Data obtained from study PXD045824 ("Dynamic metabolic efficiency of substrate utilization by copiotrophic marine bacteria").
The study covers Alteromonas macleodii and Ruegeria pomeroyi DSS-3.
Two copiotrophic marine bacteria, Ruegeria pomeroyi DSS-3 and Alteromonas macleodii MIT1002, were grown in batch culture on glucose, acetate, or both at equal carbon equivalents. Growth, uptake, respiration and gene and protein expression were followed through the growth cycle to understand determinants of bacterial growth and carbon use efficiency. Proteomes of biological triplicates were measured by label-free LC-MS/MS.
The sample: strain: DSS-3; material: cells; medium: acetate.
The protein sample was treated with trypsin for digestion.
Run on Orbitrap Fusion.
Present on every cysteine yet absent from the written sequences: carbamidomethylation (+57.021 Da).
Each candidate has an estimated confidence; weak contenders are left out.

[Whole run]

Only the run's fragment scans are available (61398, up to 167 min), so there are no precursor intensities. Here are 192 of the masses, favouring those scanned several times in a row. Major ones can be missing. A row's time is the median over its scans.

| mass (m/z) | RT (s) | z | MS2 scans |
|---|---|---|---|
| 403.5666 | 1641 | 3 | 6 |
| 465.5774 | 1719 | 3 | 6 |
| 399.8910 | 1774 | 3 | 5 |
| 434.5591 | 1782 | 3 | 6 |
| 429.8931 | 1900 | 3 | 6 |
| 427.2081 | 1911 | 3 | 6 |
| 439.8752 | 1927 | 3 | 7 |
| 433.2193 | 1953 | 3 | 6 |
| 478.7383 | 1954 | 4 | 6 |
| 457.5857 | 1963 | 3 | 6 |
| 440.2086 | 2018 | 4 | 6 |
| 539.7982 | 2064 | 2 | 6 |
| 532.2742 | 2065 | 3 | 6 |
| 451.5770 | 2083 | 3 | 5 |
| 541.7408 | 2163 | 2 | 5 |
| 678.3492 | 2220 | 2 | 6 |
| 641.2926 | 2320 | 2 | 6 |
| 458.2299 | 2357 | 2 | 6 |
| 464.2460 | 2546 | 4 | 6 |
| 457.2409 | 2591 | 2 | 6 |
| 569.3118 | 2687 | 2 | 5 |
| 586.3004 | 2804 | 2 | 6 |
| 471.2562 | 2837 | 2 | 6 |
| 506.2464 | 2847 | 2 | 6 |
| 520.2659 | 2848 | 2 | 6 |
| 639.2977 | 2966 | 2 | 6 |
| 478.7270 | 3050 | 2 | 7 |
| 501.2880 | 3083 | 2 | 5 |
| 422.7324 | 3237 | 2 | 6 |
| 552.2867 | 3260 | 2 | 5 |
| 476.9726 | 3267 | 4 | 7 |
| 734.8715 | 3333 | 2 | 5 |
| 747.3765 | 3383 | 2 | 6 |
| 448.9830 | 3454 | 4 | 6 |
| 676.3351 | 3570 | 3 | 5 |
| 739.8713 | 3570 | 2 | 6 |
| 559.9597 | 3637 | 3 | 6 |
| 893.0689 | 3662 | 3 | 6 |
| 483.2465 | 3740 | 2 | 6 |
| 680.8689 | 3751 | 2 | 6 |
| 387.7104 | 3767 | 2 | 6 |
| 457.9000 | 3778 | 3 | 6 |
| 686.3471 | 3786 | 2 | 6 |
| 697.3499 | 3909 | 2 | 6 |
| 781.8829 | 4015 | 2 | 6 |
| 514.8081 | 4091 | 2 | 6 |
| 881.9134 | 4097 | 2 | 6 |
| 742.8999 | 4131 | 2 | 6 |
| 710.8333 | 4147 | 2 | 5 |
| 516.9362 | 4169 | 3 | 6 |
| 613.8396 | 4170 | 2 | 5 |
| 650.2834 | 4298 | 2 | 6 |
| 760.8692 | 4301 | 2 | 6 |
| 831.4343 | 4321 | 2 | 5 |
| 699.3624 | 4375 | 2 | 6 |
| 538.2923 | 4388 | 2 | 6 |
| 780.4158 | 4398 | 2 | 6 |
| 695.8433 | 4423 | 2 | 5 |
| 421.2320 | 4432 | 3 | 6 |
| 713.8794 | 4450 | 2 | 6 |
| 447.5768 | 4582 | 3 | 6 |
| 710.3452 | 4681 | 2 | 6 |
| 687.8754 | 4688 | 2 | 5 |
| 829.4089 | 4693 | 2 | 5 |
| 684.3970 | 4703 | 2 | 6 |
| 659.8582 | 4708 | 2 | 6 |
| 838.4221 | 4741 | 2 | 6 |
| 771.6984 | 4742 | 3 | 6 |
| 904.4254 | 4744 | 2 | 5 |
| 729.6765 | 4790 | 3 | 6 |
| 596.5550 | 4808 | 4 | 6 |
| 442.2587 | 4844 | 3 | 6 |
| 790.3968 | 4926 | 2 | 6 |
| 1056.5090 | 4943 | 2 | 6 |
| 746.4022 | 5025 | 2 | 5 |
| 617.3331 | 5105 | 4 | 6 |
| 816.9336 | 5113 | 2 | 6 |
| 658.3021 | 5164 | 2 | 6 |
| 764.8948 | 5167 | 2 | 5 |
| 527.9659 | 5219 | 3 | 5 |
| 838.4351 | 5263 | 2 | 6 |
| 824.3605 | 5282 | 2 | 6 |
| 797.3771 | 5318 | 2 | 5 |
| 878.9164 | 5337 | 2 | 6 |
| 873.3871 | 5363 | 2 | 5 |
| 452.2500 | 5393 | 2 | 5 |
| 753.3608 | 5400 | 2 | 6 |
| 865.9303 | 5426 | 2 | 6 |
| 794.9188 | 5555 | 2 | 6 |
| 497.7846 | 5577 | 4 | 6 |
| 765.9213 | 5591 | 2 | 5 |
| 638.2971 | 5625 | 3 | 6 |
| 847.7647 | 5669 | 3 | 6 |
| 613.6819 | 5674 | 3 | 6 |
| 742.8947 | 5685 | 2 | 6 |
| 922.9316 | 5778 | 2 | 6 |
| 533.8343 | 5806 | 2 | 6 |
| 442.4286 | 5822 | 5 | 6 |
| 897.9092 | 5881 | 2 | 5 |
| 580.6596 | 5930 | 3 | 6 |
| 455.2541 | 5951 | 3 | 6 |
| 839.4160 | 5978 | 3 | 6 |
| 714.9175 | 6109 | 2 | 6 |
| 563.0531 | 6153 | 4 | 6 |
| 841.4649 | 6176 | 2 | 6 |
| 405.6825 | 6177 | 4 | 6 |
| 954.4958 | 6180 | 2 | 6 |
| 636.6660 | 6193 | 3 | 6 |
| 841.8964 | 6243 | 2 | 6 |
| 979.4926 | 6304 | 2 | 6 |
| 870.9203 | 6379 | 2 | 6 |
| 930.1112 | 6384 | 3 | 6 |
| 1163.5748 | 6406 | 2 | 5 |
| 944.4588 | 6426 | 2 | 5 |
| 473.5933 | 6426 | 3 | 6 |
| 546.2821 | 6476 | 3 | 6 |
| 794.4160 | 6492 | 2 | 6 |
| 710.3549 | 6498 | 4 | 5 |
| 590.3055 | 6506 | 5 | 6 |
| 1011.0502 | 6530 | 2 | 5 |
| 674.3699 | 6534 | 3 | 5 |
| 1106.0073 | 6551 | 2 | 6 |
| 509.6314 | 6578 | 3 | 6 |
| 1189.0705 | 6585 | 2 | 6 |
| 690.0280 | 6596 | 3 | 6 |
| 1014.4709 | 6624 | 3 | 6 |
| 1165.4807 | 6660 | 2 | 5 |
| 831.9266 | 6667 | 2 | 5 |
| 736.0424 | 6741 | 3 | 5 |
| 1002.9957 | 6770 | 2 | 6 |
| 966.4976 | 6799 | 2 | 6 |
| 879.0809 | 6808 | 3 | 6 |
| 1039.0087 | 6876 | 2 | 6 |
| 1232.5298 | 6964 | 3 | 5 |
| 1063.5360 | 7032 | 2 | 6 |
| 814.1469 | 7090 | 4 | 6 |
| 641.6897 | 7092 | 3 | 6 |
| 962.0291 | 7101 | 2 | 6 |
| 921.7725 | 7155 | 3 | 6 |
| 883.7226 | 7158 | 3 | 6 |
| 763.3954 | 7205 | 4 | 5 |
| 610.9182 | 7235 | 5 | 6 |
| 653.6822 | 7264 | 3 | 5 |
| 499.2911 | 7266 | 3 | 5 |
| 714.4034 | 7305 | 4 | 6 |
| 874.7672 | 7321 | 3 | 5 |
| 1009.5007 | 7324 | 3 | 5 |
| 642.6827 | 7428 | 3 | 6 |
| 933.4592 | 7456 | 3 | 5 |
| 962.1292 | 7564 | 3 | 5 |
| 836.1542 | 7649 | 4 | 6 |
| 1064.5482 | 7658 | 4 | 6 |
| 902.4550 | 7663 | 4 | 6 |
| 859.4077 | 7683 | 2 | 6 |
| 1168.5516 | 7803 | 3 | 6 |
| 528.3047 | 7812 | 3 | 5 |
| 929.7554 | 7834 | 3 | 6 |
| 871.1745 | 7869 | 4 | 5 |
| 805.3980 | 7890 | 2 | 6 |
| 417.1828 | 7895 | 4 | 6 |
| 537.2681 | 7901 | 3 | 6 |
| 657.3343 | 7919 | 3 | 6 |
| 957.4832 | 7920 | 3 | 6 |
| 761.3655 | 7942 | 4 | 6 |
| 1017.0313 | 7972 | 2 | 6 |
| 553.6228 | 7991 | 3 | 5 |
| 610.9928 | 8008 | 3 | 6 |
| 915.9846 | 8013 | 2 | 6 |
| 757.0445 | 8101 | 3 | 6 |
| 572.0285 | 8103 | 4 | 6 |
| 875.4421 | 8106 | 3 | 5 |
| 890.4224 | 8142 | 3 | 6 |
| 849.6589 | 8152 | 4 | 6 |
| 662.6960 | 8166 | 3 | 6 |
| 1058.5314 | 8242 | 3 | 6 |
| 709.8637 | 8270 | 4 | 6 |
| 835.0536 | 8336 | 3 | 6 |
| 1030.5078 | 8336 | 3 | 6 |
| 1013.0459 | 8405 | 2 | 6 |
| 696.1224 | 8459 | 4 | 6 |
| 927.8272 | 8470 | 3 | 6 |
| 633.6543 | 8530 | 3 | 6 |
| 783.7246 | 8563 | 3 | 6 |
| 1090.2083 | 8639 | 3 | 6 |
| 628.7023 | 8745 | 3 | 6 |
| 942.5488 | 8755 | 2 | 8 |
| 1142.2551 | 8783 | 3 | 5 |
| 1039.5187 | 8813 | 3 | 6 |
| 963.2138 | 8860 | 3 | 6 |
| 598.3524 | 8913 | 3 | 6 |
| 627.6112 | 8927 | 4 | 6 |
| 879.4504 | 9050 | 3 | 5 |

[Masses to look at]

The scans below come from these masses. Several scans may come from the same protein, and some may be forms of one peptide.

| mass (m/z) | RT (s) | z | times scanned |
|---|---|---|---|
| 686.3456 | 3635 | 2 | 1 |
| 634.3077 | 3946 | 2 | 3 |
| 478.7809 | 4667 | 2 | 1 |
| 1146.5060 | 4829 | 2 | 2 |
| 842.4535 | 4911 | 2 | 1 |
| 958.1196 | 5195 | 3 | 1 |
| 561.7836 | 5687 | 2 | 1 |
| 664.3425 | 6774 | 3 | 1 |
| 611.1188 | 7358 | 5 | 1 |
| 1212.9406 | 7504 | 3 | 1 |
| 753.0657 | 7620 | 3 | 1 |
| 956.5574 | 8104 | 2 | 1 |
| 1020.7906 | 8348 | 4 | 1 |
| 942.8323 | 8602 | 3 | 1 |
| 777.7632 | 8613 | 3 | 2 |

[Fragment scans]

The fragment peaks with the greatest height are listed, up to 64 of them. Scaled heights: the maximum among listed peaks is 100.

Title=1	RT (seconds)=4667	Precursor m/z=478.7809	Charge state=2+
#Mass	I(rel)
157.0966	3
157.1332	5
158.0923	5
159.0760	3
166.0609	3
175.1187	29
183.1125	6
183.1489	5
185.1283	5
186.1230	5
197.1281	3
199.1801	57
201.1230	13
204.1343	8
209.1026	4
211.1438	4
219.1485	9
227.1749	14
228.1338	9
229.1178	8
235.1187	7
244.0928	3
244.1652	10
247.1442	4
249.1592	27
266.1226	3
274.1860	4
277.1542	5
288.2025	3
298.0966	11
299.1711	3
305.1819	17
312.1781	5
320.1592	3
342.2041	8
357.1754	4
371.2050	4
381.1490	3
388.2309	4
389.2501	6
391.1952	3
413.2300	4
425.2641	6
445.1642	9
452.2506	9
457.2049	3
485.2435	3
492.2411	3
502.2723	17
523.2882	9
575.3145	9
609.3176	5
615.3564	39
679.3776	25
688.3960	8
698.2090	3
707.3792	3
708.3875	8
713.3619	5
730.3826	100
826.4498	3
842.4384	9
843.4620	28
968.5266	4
Top hit: LLDLNNVR (prob. 0.99)
Ion assignments: 158.0923 y1-NH3, 175.1187 y1, 199.1801 a2, 201.1230 internal LD-CO, 227.1749 b2, 228.1338 internal LN, 229.1178 internal LD, 274.1860 y2, 342.2041 b3, 371.2050 y3-NH3, 388.2309 y3, 413.2300 y7-H2O^2, 457.2049 internal DLNN, 485.2435 y4-NH3, 502.2723 y4, 615.3564 y5, 713.3619 y6-NH3, 730.3826 y6, 843.4620 y7
Further peaks fit a co-eluting peptide: IYGVAFTGK [z=2] - 204.1343 y2, 277.1542 b2, 305.1819 y3, 452.2506 y4, 523.2882 y5, 679.3776 y7, 842.4384 y8

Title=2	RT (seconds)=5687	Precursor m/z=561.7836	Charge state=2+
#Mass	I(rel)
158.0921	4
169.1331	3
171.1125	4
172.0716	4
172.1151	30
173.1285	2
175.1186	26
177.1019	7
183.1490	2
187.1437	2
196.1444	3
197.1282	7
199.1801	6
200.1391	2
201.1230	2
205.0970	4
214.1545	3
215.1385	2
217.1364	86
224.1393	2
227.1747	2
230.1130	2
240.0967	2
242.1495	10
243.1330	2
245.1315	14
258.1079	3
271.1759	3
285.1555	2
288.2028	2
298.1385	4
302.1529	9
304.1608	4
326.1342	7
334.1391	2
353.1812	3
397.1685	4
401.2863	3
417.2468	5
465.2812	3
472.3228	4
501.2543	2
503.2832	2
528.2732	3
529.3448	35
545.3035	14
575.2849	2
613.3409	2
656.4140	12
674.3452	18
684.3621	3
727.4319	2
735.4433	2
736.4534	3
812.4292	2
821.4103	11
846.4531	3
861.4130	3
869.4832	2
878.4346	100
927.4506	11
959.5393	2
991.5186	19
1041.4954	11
Top hit: MLGFEQLER (prob. 0.99)
Ion assignments: 158.0921 y1-NH3, 171.1125 internal LG, 175.1186 y1, 177.1019 internal GF-CO, 205.0970 internal GF, 214.1545 internal QL-CO, 215.1385 internal LE-CO, 217.1364 a2, 230.1130 internal EQ-CO, 240.0967 internal EQ-H2O, 242.1495 internal QL, 243.1330 internal LE, 245.1315 b2, 258.1079 internal EQ, 302.1529 b3, 304.1608 y2, 334.1391 internal GFE, 417.2468 y3, 528.2732 y4-NH3, 545.3035 y4, 674.3452 y5, 821.4103 y6, 861.4130 y7-NH3, 878.4346 y7, 991.5186 y8

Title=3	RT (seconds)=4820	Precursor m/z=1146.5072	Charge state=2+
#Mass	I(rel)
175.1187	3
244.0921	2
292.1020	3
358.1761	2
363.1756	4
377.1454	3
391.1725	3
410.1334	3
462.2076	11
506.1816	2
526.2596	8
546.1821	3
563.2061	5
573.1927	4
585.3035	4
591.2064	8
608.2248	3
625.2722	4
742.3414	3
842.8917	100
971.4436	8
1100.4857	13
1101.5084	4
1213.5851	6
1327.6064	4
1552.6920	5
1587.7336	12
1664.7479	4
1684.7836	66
Top hit: SGNEGYPPYNIEQTSETSYR (prob. 0.90)
Ion assignments: 175.1187 y1, 244.0921 internal NE, 358.1761 internal YPP, 526.2596 y4, 585.3035 internal PPYNI, 591.2064 b6-NH3, 608.2248 b6, 742.3414 y6, 842.8917 y14^2, 971.4436 y8, 1100.4857 y9, 1213.5851 y10, 1327.6064 y11, 1587.7336 y13, 1684.7836 y14

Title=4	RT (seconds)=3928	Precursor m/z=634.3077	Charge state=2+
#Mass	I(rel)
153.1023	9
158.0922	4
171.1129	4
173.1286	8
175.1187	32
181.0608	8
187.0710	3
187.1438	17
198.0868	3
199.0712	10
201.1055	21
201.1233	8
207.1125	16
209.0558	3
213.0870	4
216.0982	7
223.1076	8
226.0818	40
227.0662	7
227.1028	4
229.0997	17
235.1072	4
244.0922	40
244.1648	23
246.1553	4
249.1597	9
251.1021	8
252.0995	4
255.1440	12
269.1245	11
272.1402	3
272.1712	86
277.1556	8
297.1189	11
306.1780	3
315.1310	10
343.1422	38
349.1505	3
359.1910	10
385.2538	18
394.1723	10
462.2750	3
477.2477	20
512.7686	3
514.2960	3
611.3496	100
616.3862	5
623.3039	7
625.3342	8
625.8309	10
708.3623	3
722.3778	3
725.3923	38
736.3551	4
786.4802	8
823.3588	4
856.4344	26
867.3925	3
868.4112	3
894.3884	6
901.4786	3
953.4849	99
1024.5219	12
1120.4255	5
Top hit: ENAPMNPELPR (prob. 0.99)
Ion assignments: 158.0922 y1-NH3, 175.1187 y1, 201.1055 internal PM-CO, 216.0982 a2, 226.0818 b2-H2O, 227.0662 b2-NH3, 227.1028 internal PE, 229.0997 internal PM, 244.0922 b2, 255.1440 y2-NH3, 272.1712 y2, 297.1189 b3-H2O, 306.1780 y5^2, 315.1310 b3, 343.1422 internal PMN, 385.2538 y3, 394.1723 b4-H2O, 477.2477 y8^2, 512.7686 y9^2, 514.2960 y4, 611.3496 y5, 708.3623 y6-NH3, 725.3923 y6, 856.4344 y7, 953.4849 y8, 1024.5219 y9

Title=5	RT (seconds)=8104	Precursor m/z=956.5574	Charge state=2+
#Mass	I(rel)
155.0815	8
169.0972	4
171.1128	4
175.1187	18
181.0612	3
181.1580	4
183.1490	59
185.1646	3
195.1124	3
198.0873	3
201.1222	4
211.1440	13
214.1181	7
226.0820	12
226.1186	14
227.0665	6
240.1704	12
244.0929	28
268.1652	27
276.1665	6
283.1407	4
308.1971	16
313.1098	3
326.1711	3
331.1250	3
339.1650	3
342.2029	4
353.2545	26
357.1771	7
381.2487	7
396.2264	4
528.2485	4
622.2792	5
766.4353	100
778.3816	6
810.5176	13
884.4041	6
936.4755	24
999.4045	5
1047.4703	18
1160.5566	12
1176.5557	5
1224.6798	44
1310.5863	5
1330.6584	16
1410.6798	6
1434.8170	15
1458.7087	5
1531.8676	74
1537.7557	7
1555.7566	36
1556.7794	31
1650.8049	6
Top hit: LGPIPPLPAMDIVLVNPR (prob. 0.90)
Ion assignments: 155.0815 internal GP, 169.0972 internal PA, 171.1128 b2, 175.1187 y1, 183.1490 internal PI-CO, 195.1124 internal PP, 211.1440 internal PI, 214.1181 internal VN, 240.1704 a3, 268.1652 b3, 308.1971 internal PIP, 353.2545 a4, 381.2487 b4, 528.2485 internal PAMDI, 766.4353 y14^2, 810.5176 y7, 1224.6798 y11, 1434.8170 y13, 1531.8676 y14

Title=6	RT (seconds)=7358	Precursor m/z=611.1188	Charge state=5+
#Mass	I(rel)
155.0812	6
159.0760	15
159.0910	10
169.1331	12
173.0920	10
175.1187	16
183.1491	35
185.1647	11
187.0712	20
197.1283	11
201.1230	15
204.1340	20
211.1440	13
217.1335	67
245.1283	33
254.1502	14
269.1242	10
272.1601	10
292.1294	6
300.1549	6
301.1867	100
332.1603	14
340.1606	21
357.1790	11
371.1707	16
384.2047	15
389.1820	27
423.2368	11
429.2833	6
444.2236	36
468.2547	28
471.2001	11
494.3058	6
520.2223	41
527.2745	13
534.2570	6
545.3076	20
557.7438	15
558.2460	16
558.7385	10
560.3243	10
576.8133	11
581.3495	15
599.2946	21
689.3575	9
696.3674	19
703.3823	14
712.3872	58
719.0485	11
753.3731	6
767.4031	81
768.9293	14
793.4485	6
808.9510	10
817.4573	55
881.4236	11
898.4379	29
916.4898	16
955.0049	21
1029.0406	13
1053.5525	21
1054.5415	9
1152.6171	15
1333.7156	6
Top hit: unassigned
Seems to contain ions of: ADIKPGNAMPFSGMPIGTIVHNIEMKPGK [z=5] - 187.0712 b2, 204.1340 y2, 300.1549 b3, 301.1867 y3, 429.2833 y4, 560.3243 y5, 696.3674 b7, 767.4031 b8, 916.4898 y8, 1053.5525 y9, 1152.6171 y10

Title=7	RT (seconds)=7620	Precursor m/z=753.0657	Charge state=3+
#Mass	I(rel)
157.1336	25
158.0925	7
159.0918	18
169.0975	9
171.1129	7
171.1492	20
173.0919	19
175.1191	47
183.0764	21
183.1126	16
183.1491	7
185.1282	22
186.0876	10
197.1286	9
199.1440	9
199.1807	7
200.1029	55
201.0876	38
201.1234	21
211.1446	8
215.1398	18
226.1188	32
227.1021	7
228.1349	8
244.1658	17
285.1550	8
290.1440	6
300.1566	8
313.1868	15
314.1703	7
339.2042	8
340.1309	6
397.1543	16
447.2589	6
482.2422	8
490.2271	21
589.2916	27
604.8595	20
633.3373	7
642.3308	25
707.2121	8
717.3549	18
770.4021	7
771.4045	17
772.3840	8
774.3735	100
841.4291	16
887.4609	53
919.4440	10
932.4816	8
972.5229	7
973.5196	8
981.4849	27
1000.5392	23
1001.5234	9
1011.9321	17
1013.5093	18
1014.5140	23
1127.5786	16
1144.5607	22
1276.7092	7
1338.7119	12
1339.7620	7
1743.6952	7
Top hit: VVTSGDGGVFPAGLLIGQVAEDR (prob. 0.99)
Ion assignments: 158.0925 y1-NH3, 171.1492 a2, 175.1191 y1, 199.1440 b2, 226.1188 internal PAG, 285.1550 internal GQV, 290.1440 y2, 300.1566 internal VAE, 339.2042 internal PAGL, 490.2271 y4, 589.2916 y5, 717.3549 y6, 772.3840 b9, 774.3735 y7, 887.4609 y8, 919.4440 b10, 1000.5392 y9, 1144.5607 b13, 1338.7119 y13

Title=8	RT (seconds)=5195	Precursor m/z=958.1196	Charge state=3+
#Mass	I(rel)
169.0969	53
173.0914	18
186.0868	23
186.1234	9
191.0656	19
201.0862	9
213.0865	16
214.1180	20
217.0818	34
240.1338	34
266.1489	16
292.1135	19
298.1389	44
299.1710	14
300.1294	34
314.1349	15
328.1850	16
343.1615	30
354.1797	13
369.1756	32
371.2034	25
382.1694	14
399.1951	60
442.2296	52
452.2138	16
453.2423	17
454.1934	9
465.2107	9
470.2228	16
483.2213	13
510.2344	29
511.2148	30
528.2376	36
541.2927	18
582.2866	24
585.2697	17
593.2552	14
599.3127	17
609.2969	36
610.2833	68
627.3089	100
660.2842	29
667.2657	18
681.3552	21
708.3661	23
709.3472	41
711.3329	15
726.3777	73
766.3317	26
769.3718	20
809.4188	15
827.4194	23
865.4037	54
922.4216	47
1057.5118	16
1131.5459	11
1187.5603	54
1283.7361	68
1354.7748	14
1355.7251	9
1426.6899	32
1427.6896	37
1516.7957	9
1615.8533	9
Top hit: IEDHGDVVGPPAPAAPDTSALTTPAEATDG (prob. 0.90)
Ion assignments: 191.0656 y2, 292.1135 y3, 510.2344 b10^2, 660.2842 y7, 667.2657 b6, 766.3317 b7, 865.4037 b8, 922.4216 b9, 1187.5603 b12, 1426.6899 b15, 1427.6896 b15 isotope

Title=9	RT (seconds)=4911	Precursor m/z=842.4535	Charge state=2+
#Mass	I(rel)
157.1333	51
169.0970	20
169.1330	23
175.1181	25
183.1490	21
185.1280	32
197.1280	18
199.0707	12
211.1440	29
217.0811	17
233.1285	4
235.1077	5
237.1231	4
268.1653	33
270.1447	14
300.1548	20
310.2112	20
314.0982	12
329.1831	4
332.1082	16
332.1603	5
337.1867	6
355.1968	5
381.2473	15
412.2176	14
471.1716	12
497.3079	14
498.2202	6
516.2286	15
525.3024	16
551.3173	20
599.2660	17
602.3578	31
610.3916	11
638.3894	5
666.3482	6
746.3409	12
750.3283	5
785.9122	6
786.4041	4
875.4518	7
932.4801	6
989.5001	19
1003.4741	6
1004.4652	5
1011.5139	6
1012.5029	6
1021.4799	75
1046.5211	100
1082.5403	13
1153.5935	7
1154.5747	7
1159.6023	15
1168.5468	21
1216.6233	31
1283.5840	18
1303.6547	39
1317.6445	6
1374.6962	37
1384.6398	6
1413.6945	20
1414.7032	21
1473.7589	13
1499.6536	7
Top hit: LPVASGIGGGSADAAATLR (prob. 0.99)
Ion assignments: 169.1330 internal PV-CO, 175.1181 y1, 183.1490 a2, 197.1280 internal PV, 211.1440 b2, 268.1653 internal PVA, 310.2112 b3, 329.1831 internal ASGI, 355.1968 internal PVAS, 381.2473 b4, 412.2176 internal PVASG, 497.3079 a6, 525.3024 b6, 602.3578 y6, 610.3916 a7, 638.3894 b7, 785.9122 y18^2, 875.4518 y9, 932.4801 y10, 989.5001 y11, 1046.5211 y12, 1082.5403 b13, 1153.5935 b14, 1159.6023 y13, 1216.6233 y14, 1303.6547 y15, 1374.6962 y16, 1473.7589 y17
Further peaks fit a co-eluting peptide: ALDTDFPEEDKFEK [z=2] - 185.1280 b2, 300.1548 b3, 516.2286 b5, 551.3173 y4, 666.3482 y5, 1021.4799 y8, 1168.5468 y9, 1499.6536 y12

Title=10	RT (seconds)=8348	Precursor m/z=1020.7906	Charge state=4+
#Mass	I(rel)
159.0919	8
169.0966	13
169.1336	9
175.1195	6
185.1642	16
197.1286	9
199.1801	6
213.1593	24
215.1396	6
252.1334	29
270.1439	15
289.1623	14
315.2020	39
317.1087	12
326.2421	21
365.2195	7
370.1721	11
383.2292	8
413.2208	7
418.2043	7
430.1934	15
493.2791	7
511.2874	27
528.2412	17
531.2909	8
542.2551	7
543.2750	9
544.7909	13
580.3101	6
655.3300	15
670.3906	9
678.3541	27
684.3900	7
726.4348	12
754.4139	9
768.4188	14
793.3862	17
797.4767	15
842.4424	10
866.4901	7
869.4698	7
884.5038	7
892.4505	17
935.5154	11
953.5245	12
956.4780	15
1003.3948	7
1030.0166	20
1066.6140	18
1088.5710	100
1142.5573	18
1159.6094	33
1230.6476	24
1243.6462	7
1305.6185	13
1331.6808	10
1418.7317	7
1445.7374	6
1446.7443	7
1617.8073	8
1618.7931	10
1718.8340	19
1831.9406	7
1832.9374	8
Top hit: VILLTDAASSIPATIQPSGQTALITGDNTAAPVVDFLENR (prob. 0.99)
Ion assignments: 169.0966 internal PA, 169.1336 internal PV-CO, 175.1195 y1, 185.1642 a2, 197.1286 internal PV, 213.1593 b2, 215.1396 internal LT, 252.1334 internal PAT-H2O, 270.1439 internal PAT, 289.1623 y2, 326.2421 b3, 370.1721 internal QPSG, 383.2292 internal IPAT, 418.2043 y3, 511.2874 internal PATIQ, 531.2909 y4, 542.2551 internal PSGQTA, 544.7909 y9^2, 580.3101 y10^2, 678.3541 y5, 726.4348 b7, 793.3862 y6, 797.4767 b8, 866.4901 b9-H2O, 884.5038 b9, 892.4505 y7, 953.5245 b10-H2O, 1066.6140 b11-H2O, 1088.5710 y9, 1159.6094 y10, 1230.6476 y11, 1243.6462 y24^2, 1331.6808 y12, 1445.7374 y13, 1446.7443 y13 isotope, 1617.8073 y15, 1718.8340 y16, 1831.9406 y17, 1832.9374 y17 isotope
Further peaks fit a co-eluting peptide: SNDLIYKPAIQSYMLGETPPAFDLLYWNGDGANLPAK [z=4] - 315.2020 y3, 317.1087 b3, 430.1934 b4, 543.2750 b5, 670.3906 y7, 842.4424 y9, 956.4780 y10, 1142.5573 y11, 1305.6185 y12

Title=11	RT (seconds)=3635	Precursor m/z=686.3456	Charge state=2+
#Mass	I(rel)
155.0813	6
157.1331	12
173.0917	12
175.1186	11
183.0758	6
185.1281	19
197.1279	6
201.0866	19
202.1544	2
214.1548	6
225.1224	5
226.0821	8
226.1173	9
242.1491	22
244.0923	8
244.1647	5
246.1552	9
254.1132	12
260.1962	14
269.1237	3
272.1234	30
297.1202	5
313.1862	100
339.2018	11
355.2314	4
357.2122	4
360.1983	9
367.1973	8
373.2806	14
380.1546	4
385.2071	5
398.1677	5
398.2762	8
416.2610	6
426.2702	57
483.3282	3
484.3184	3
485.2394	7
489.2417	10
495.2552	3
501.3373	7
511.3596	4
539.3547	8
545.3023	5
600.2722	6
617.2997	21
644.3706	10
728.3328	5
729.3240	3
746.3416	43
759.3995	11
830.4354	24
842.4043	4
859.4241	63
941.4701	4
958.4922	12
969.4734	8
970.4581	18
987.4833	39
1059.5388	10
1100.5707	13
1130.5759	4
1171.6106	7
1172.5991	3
Top hit: EAALQLEQENAR (prob. 0.99)
Ion assignments: 157.1331 internal AL-CO, 173.0917 a2, 175.1186 y1, 183.0758 b2-H2O, 185.1281 internal AL, 201.0866 b2, 214.1548 internal LQ-CO, 226.0821 internal EN-H2O, 242.1491 internal LQ, 244.0923 internal EN, 246.1552 y2, 254.1132 b3-H2O, 272.1234 b3, 313.1862 internal ALQ, 355.2314 internal LQL, 357.2122 a4, 360.1983 y3, 367.1973 b4-H2O, 385.2071 b4, 426.2702 internal ALQL, 485.2394 y8-H2O^2, 489.2417 y4, 495.2552 b5-H2O, 600.2722 y5-NH3, 617.2997 y5, 728.3328 y6-H2O, 746.3416 y6, 842.4043 y7-NH3, 859.4241 y7, 969.4734 y8-H2O, 970.4581 y8-NH3, 987.4833 y8, 1100.5707 y9, 1171.6106 y10

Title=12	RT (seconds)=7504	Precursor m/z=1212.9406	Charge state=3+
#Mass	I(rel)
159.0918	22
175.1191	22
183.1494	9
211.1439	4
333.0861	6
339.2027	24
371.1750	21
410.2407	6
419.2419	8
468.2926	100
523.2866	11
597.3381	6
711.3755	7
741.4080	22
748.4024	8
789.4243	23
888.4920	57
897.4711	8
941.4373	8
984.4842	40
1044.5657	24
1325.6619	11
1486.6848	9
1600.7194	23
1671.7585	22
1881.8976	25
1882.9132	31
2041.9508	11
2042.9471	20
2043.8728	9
Top hit: APHLLAGEVPSPIQAICPLADCGNGISWNEPPVR at M+1 (prob. 0.90)
Ion assignments: 159.0918 imm. W, 175.1191 y1, 183.1494 internal PI-CO, 211.1439 internal PI, 333.0861 internal DCG, 339.2027 internal PIQ, 371.1750 internal ICP, 410.2407 internal PIQA, 419.2419 b4, 468.2926 y4, 523.2866 internal PSPIQ, 597.3381 y5, 711.3755 y6, 741.4080 b15^2, 789.4243 b8, 888.4920 b9, 897.4711 y7, 941.4373 y17^2, 984.4842 y8, 1325.6619 y12, 1600.7194 y14, 1671.7585 y15, 1881.8976 y17, 1882.9132 y17 isotope, 2041.9508 y18, 2042.9471 y18 isotope

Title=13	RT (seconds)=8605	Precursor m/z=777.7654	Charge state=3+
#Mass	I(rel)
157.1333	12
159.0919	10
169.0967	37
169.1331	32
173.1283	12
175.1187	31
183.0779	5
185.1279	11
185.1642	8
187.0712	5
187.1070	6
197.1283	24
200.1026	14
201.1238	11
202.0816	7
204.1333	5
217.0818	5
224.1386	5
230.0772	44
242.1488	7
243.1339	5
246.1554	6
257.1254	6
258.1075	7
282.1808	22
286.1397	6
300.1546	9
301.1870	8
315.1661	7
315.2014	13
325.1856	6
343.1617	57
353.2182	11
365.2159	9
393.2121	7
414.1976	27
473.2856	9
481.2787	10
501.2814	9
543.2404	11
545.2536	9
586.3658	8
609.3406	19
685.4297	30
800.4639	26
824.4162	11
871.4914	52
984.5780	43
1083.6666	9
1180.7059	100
Top hit: NDLAEPAIAQQPVIADVLNALR (prob. 0.90)
Ion assignments: 157.1333 internal LA-CO, 169.0967 internal PA, 169.1331 internal PV-CO, 175.1187 y1, 185.1279 internal LA, 187.0712 internal AD, 197.1283 internal PV, 200.1026 internal AQ, 202.0816 a2, 230.0772 b2, 257.1254 internal QQ, 282.1808 internal PAI, 286.1397 internal ADV, 300.1546 internal DLA, 315.1661 a3, 325.1856 internal QPV, 343.1617 b3, 353.2182 internal PAIA, 414.1976 b4, 473.2856 y4, 481.2787 internal PAIAQ, 543.2404 b5, 586.3658 y5, 685.4297 y6, 800.4639 y7, 824.4162 b8, 871.4914 y8, 984.5780 y9, 1180.7059 y11

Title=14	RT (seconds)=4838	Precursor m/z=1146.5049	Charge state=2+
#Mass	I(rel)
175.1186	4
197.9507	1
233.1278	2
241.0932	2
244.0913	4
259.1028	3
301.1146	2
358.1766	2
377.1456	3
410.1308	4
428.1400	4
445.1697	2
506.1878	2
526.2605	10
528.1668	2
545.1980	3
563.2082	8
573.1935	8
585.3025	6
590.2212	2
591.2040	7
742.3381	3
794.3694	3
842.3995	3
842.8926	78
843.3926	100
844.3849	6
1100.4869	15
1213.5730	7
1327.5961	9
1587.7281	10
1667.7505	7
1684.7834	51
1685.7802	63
Same precursor as scan 3 and at about the same time. Recurring here: that scan's y4, y6, y9, y10, y11, y13, y14 and y14^2.
Top hit: SGNEGYPPYNIEQTSETSYR (prob. 0.99)
Ion assignments: 175.1186 y1, 241.0932 b3-H2O, 244.0913 internal NE, 259.1028 b3, 301.1146 internal GNE, 358.1766 internal YPP, 428.1400 b5-NH3, 445.1697 b5, 526.2605 y4, 585.3025 internal PPYNI, 590.2212 b6-H2O, 591.2040 b6-NH3, 742.3381 y6, 794.3694 y13^2, 842.8926 y14^2, 843.3926 y7, 1100.4869 y9, 1213.5730 y10, 1327.5961 y11, 1587.7281 y13, 1667.7505 y14-NH3, 1684.7834 y14, 1685.7802 y14 isotope

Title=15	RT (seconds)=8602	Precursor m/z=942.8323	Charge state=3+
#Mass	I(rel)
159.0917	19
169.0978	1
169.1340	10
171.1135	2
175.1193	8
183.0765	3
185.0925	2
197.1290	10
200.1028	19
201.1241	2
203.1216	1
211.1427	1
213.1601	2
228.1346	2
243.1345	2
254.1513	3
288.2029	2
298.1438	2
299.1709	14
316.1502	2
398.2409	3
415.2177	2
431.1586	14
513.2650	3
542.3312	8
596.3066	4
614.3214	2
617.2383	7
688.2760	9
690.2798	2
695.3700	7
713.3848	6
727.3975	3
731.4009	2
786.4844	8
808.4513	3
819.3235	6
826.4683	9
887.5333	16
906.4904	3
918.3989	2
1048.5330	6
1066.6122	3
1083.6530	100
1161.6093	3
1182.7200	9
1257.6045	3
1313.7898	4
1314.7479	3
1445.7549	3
Top hit: AQVVDTVIPSMDWAMVPVTGTINLIR (prob. 0.99)
Ion assignments: 159.0917 imm. W, 169.1340 internal VP-CO, 175.1193 y1, 183.0765 b2-NH3, 185.0925 internal PS, 197.1290 internal VP, 200.1028 b2, 201.1241 internal TV, 211.1427 internal IP, 213.1601 internal VI, 228.1346 internal QV, 288.2029 y2, 299.1709 b3, 316.1502 internal VDT, 398.2409 b4, 415.2177 internal VVDT, 431.1586 internal PSMD, 513.2650 b5, 542.3312 y10^2, 596.3066 b6-H2O, 614.3214 b6, 617.2383 internal PSMDW, 688.2760 internal PSMDWA, 695.3700 b7-H2O, 713.3848 b7, 786.4844 y7, 808.4513 b8-H2O, 826.4683 b8, 887.5333 y8, 906.4904 b9-NH3, 1083.6530 y10, 1182.7200 y11

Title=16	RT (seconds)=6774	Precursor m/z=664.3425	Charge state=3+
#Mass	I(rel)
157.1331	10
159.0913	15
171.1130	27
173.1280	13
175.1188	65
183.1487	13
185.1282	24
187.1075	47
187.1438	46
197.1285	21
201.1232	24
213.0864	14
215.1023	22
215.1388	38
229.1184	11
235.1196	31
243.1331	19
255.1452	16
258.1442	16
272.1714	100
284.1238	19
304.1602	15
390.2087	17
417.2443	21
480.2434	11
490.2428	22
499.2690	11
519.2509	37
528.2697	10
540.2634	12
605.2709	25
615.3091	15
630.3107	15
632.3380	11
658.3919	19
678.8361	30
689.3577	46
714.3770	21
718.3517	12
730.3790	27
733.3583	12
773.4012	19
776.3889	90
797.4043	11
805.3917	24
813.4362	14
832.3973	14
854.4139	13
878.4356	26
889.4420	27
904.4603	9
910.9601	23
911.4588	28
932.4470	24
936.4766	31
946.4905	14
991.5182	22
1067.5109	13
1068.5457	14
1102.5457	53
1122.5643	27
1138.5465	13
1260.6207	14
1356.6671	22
Compared with scan 2, the neutral mass is about 868.45 Da heavier. Shared peaks include scan 2's y1, y2, y3, y7 and y8.
Top hit: LTLGSYPHMLGFEQLER (prob. 0.99)
Ion assignments: 175.1188 y1, 187.1438 a2, 197.1285 b2-H2O, 215.1388 b2, 258.1442 internal LGS, 304.1602 y2, 417.2443 y3, 528.2697 y4-NH3, 630.3107 y10^2, 678.8361 y11^2, 714.3770 b7-H2O, 832.3973 y14^2, 878.4356 y7, 991.5182 y8, 1122.5643 y9, 1356.6671 y11
Further peaks fit a co-eluting peptide: GILDDRFDLGISGIEQSR [z=3] - 171.1130 b2, 390.2087 y3, 519.2509 y4, 632.3380 y5, 689.3577 y6, 776.3889 y7, 932.4470 b8, 946.4905 y9, 1102.5457 b10

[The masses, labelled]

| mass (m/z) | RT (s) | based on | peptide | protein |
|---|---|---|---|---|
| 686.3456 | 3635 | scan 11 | EAALQLEQENAR | mreC |
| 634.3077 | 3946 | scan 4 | ENAPMNPELPR | ispE |
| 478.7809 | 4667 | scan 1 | LLDLNNVR | mreC |
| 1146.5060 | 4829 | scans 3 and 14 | SGNEGYPPYNIEQTSETSYR | Heat shock protein, Hsp20 family (Q5LV07) |
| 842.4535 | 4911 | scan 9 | LPVASGIGGGSADAAATLR | ispE |
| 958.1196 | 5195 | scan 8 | IEDHGDVVGPPAPAAPDTSALTTPAEATDG | mreC |
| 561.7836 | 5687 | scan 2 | MLGFEQLER | Heat shock protein, Hsp20 family (Q5LV07) |
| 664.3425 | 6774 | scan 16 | LTLGSYPHMLGFEQLER | Heat shock protein, Hsp20 family (Q5LV07) |
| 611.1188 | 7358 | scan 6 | unknown | - |
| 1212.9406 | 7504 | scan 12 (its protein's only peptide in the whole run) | APHLLAGEVPSPIQAICPLADCGNGISWNEPPVR at M+1 | Thioesterase family protein (Q5LV22) (rests on one peptide) |
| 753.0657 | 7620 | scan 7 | VVTSGDGGVFPAGLLIGQVAEDR | mreC |
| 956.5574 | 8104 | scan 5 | LGPIPPLPAMDIVLVNPR | ispE |
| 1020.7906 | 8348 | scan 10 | VILLTDAASSIPATIQPSGQTALITGDNTAAPVVDFLENR | mreC |
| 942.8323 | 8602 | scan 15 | AQVVDTVIPSMDWAMVPVTGTINLIR | mreC |
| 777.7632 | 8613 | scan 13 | NDLAEPAIAQQPVIADVLNALR | ispE |

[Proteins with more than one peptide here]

- Scans 1, 7, 8, 10, 11 and 15: 6 peptides of Cell shape-determining protein MreC (mreC, Q5LWC3). These scans cover residues 52-77, 104-123, 183-222, 231-253 and 282-311 of its 311 residues.
- Scans 2, 3, 14 and 16: 3 peptides of Heat shock protein, Hsp20 family (SPO0895, Q5LV07). These scans cover residues 4-20 and 28-47 of its 137 residues.
- Scans 4, 5, 9 and 13: 4 peptides of 4-diphosphocytidyl-2-C-methyl-D-erythritol kinase (ispE, Q5LX98). These scans cover residues 90-108, 149-166, 182-192 and 208-229 of its 279 residues.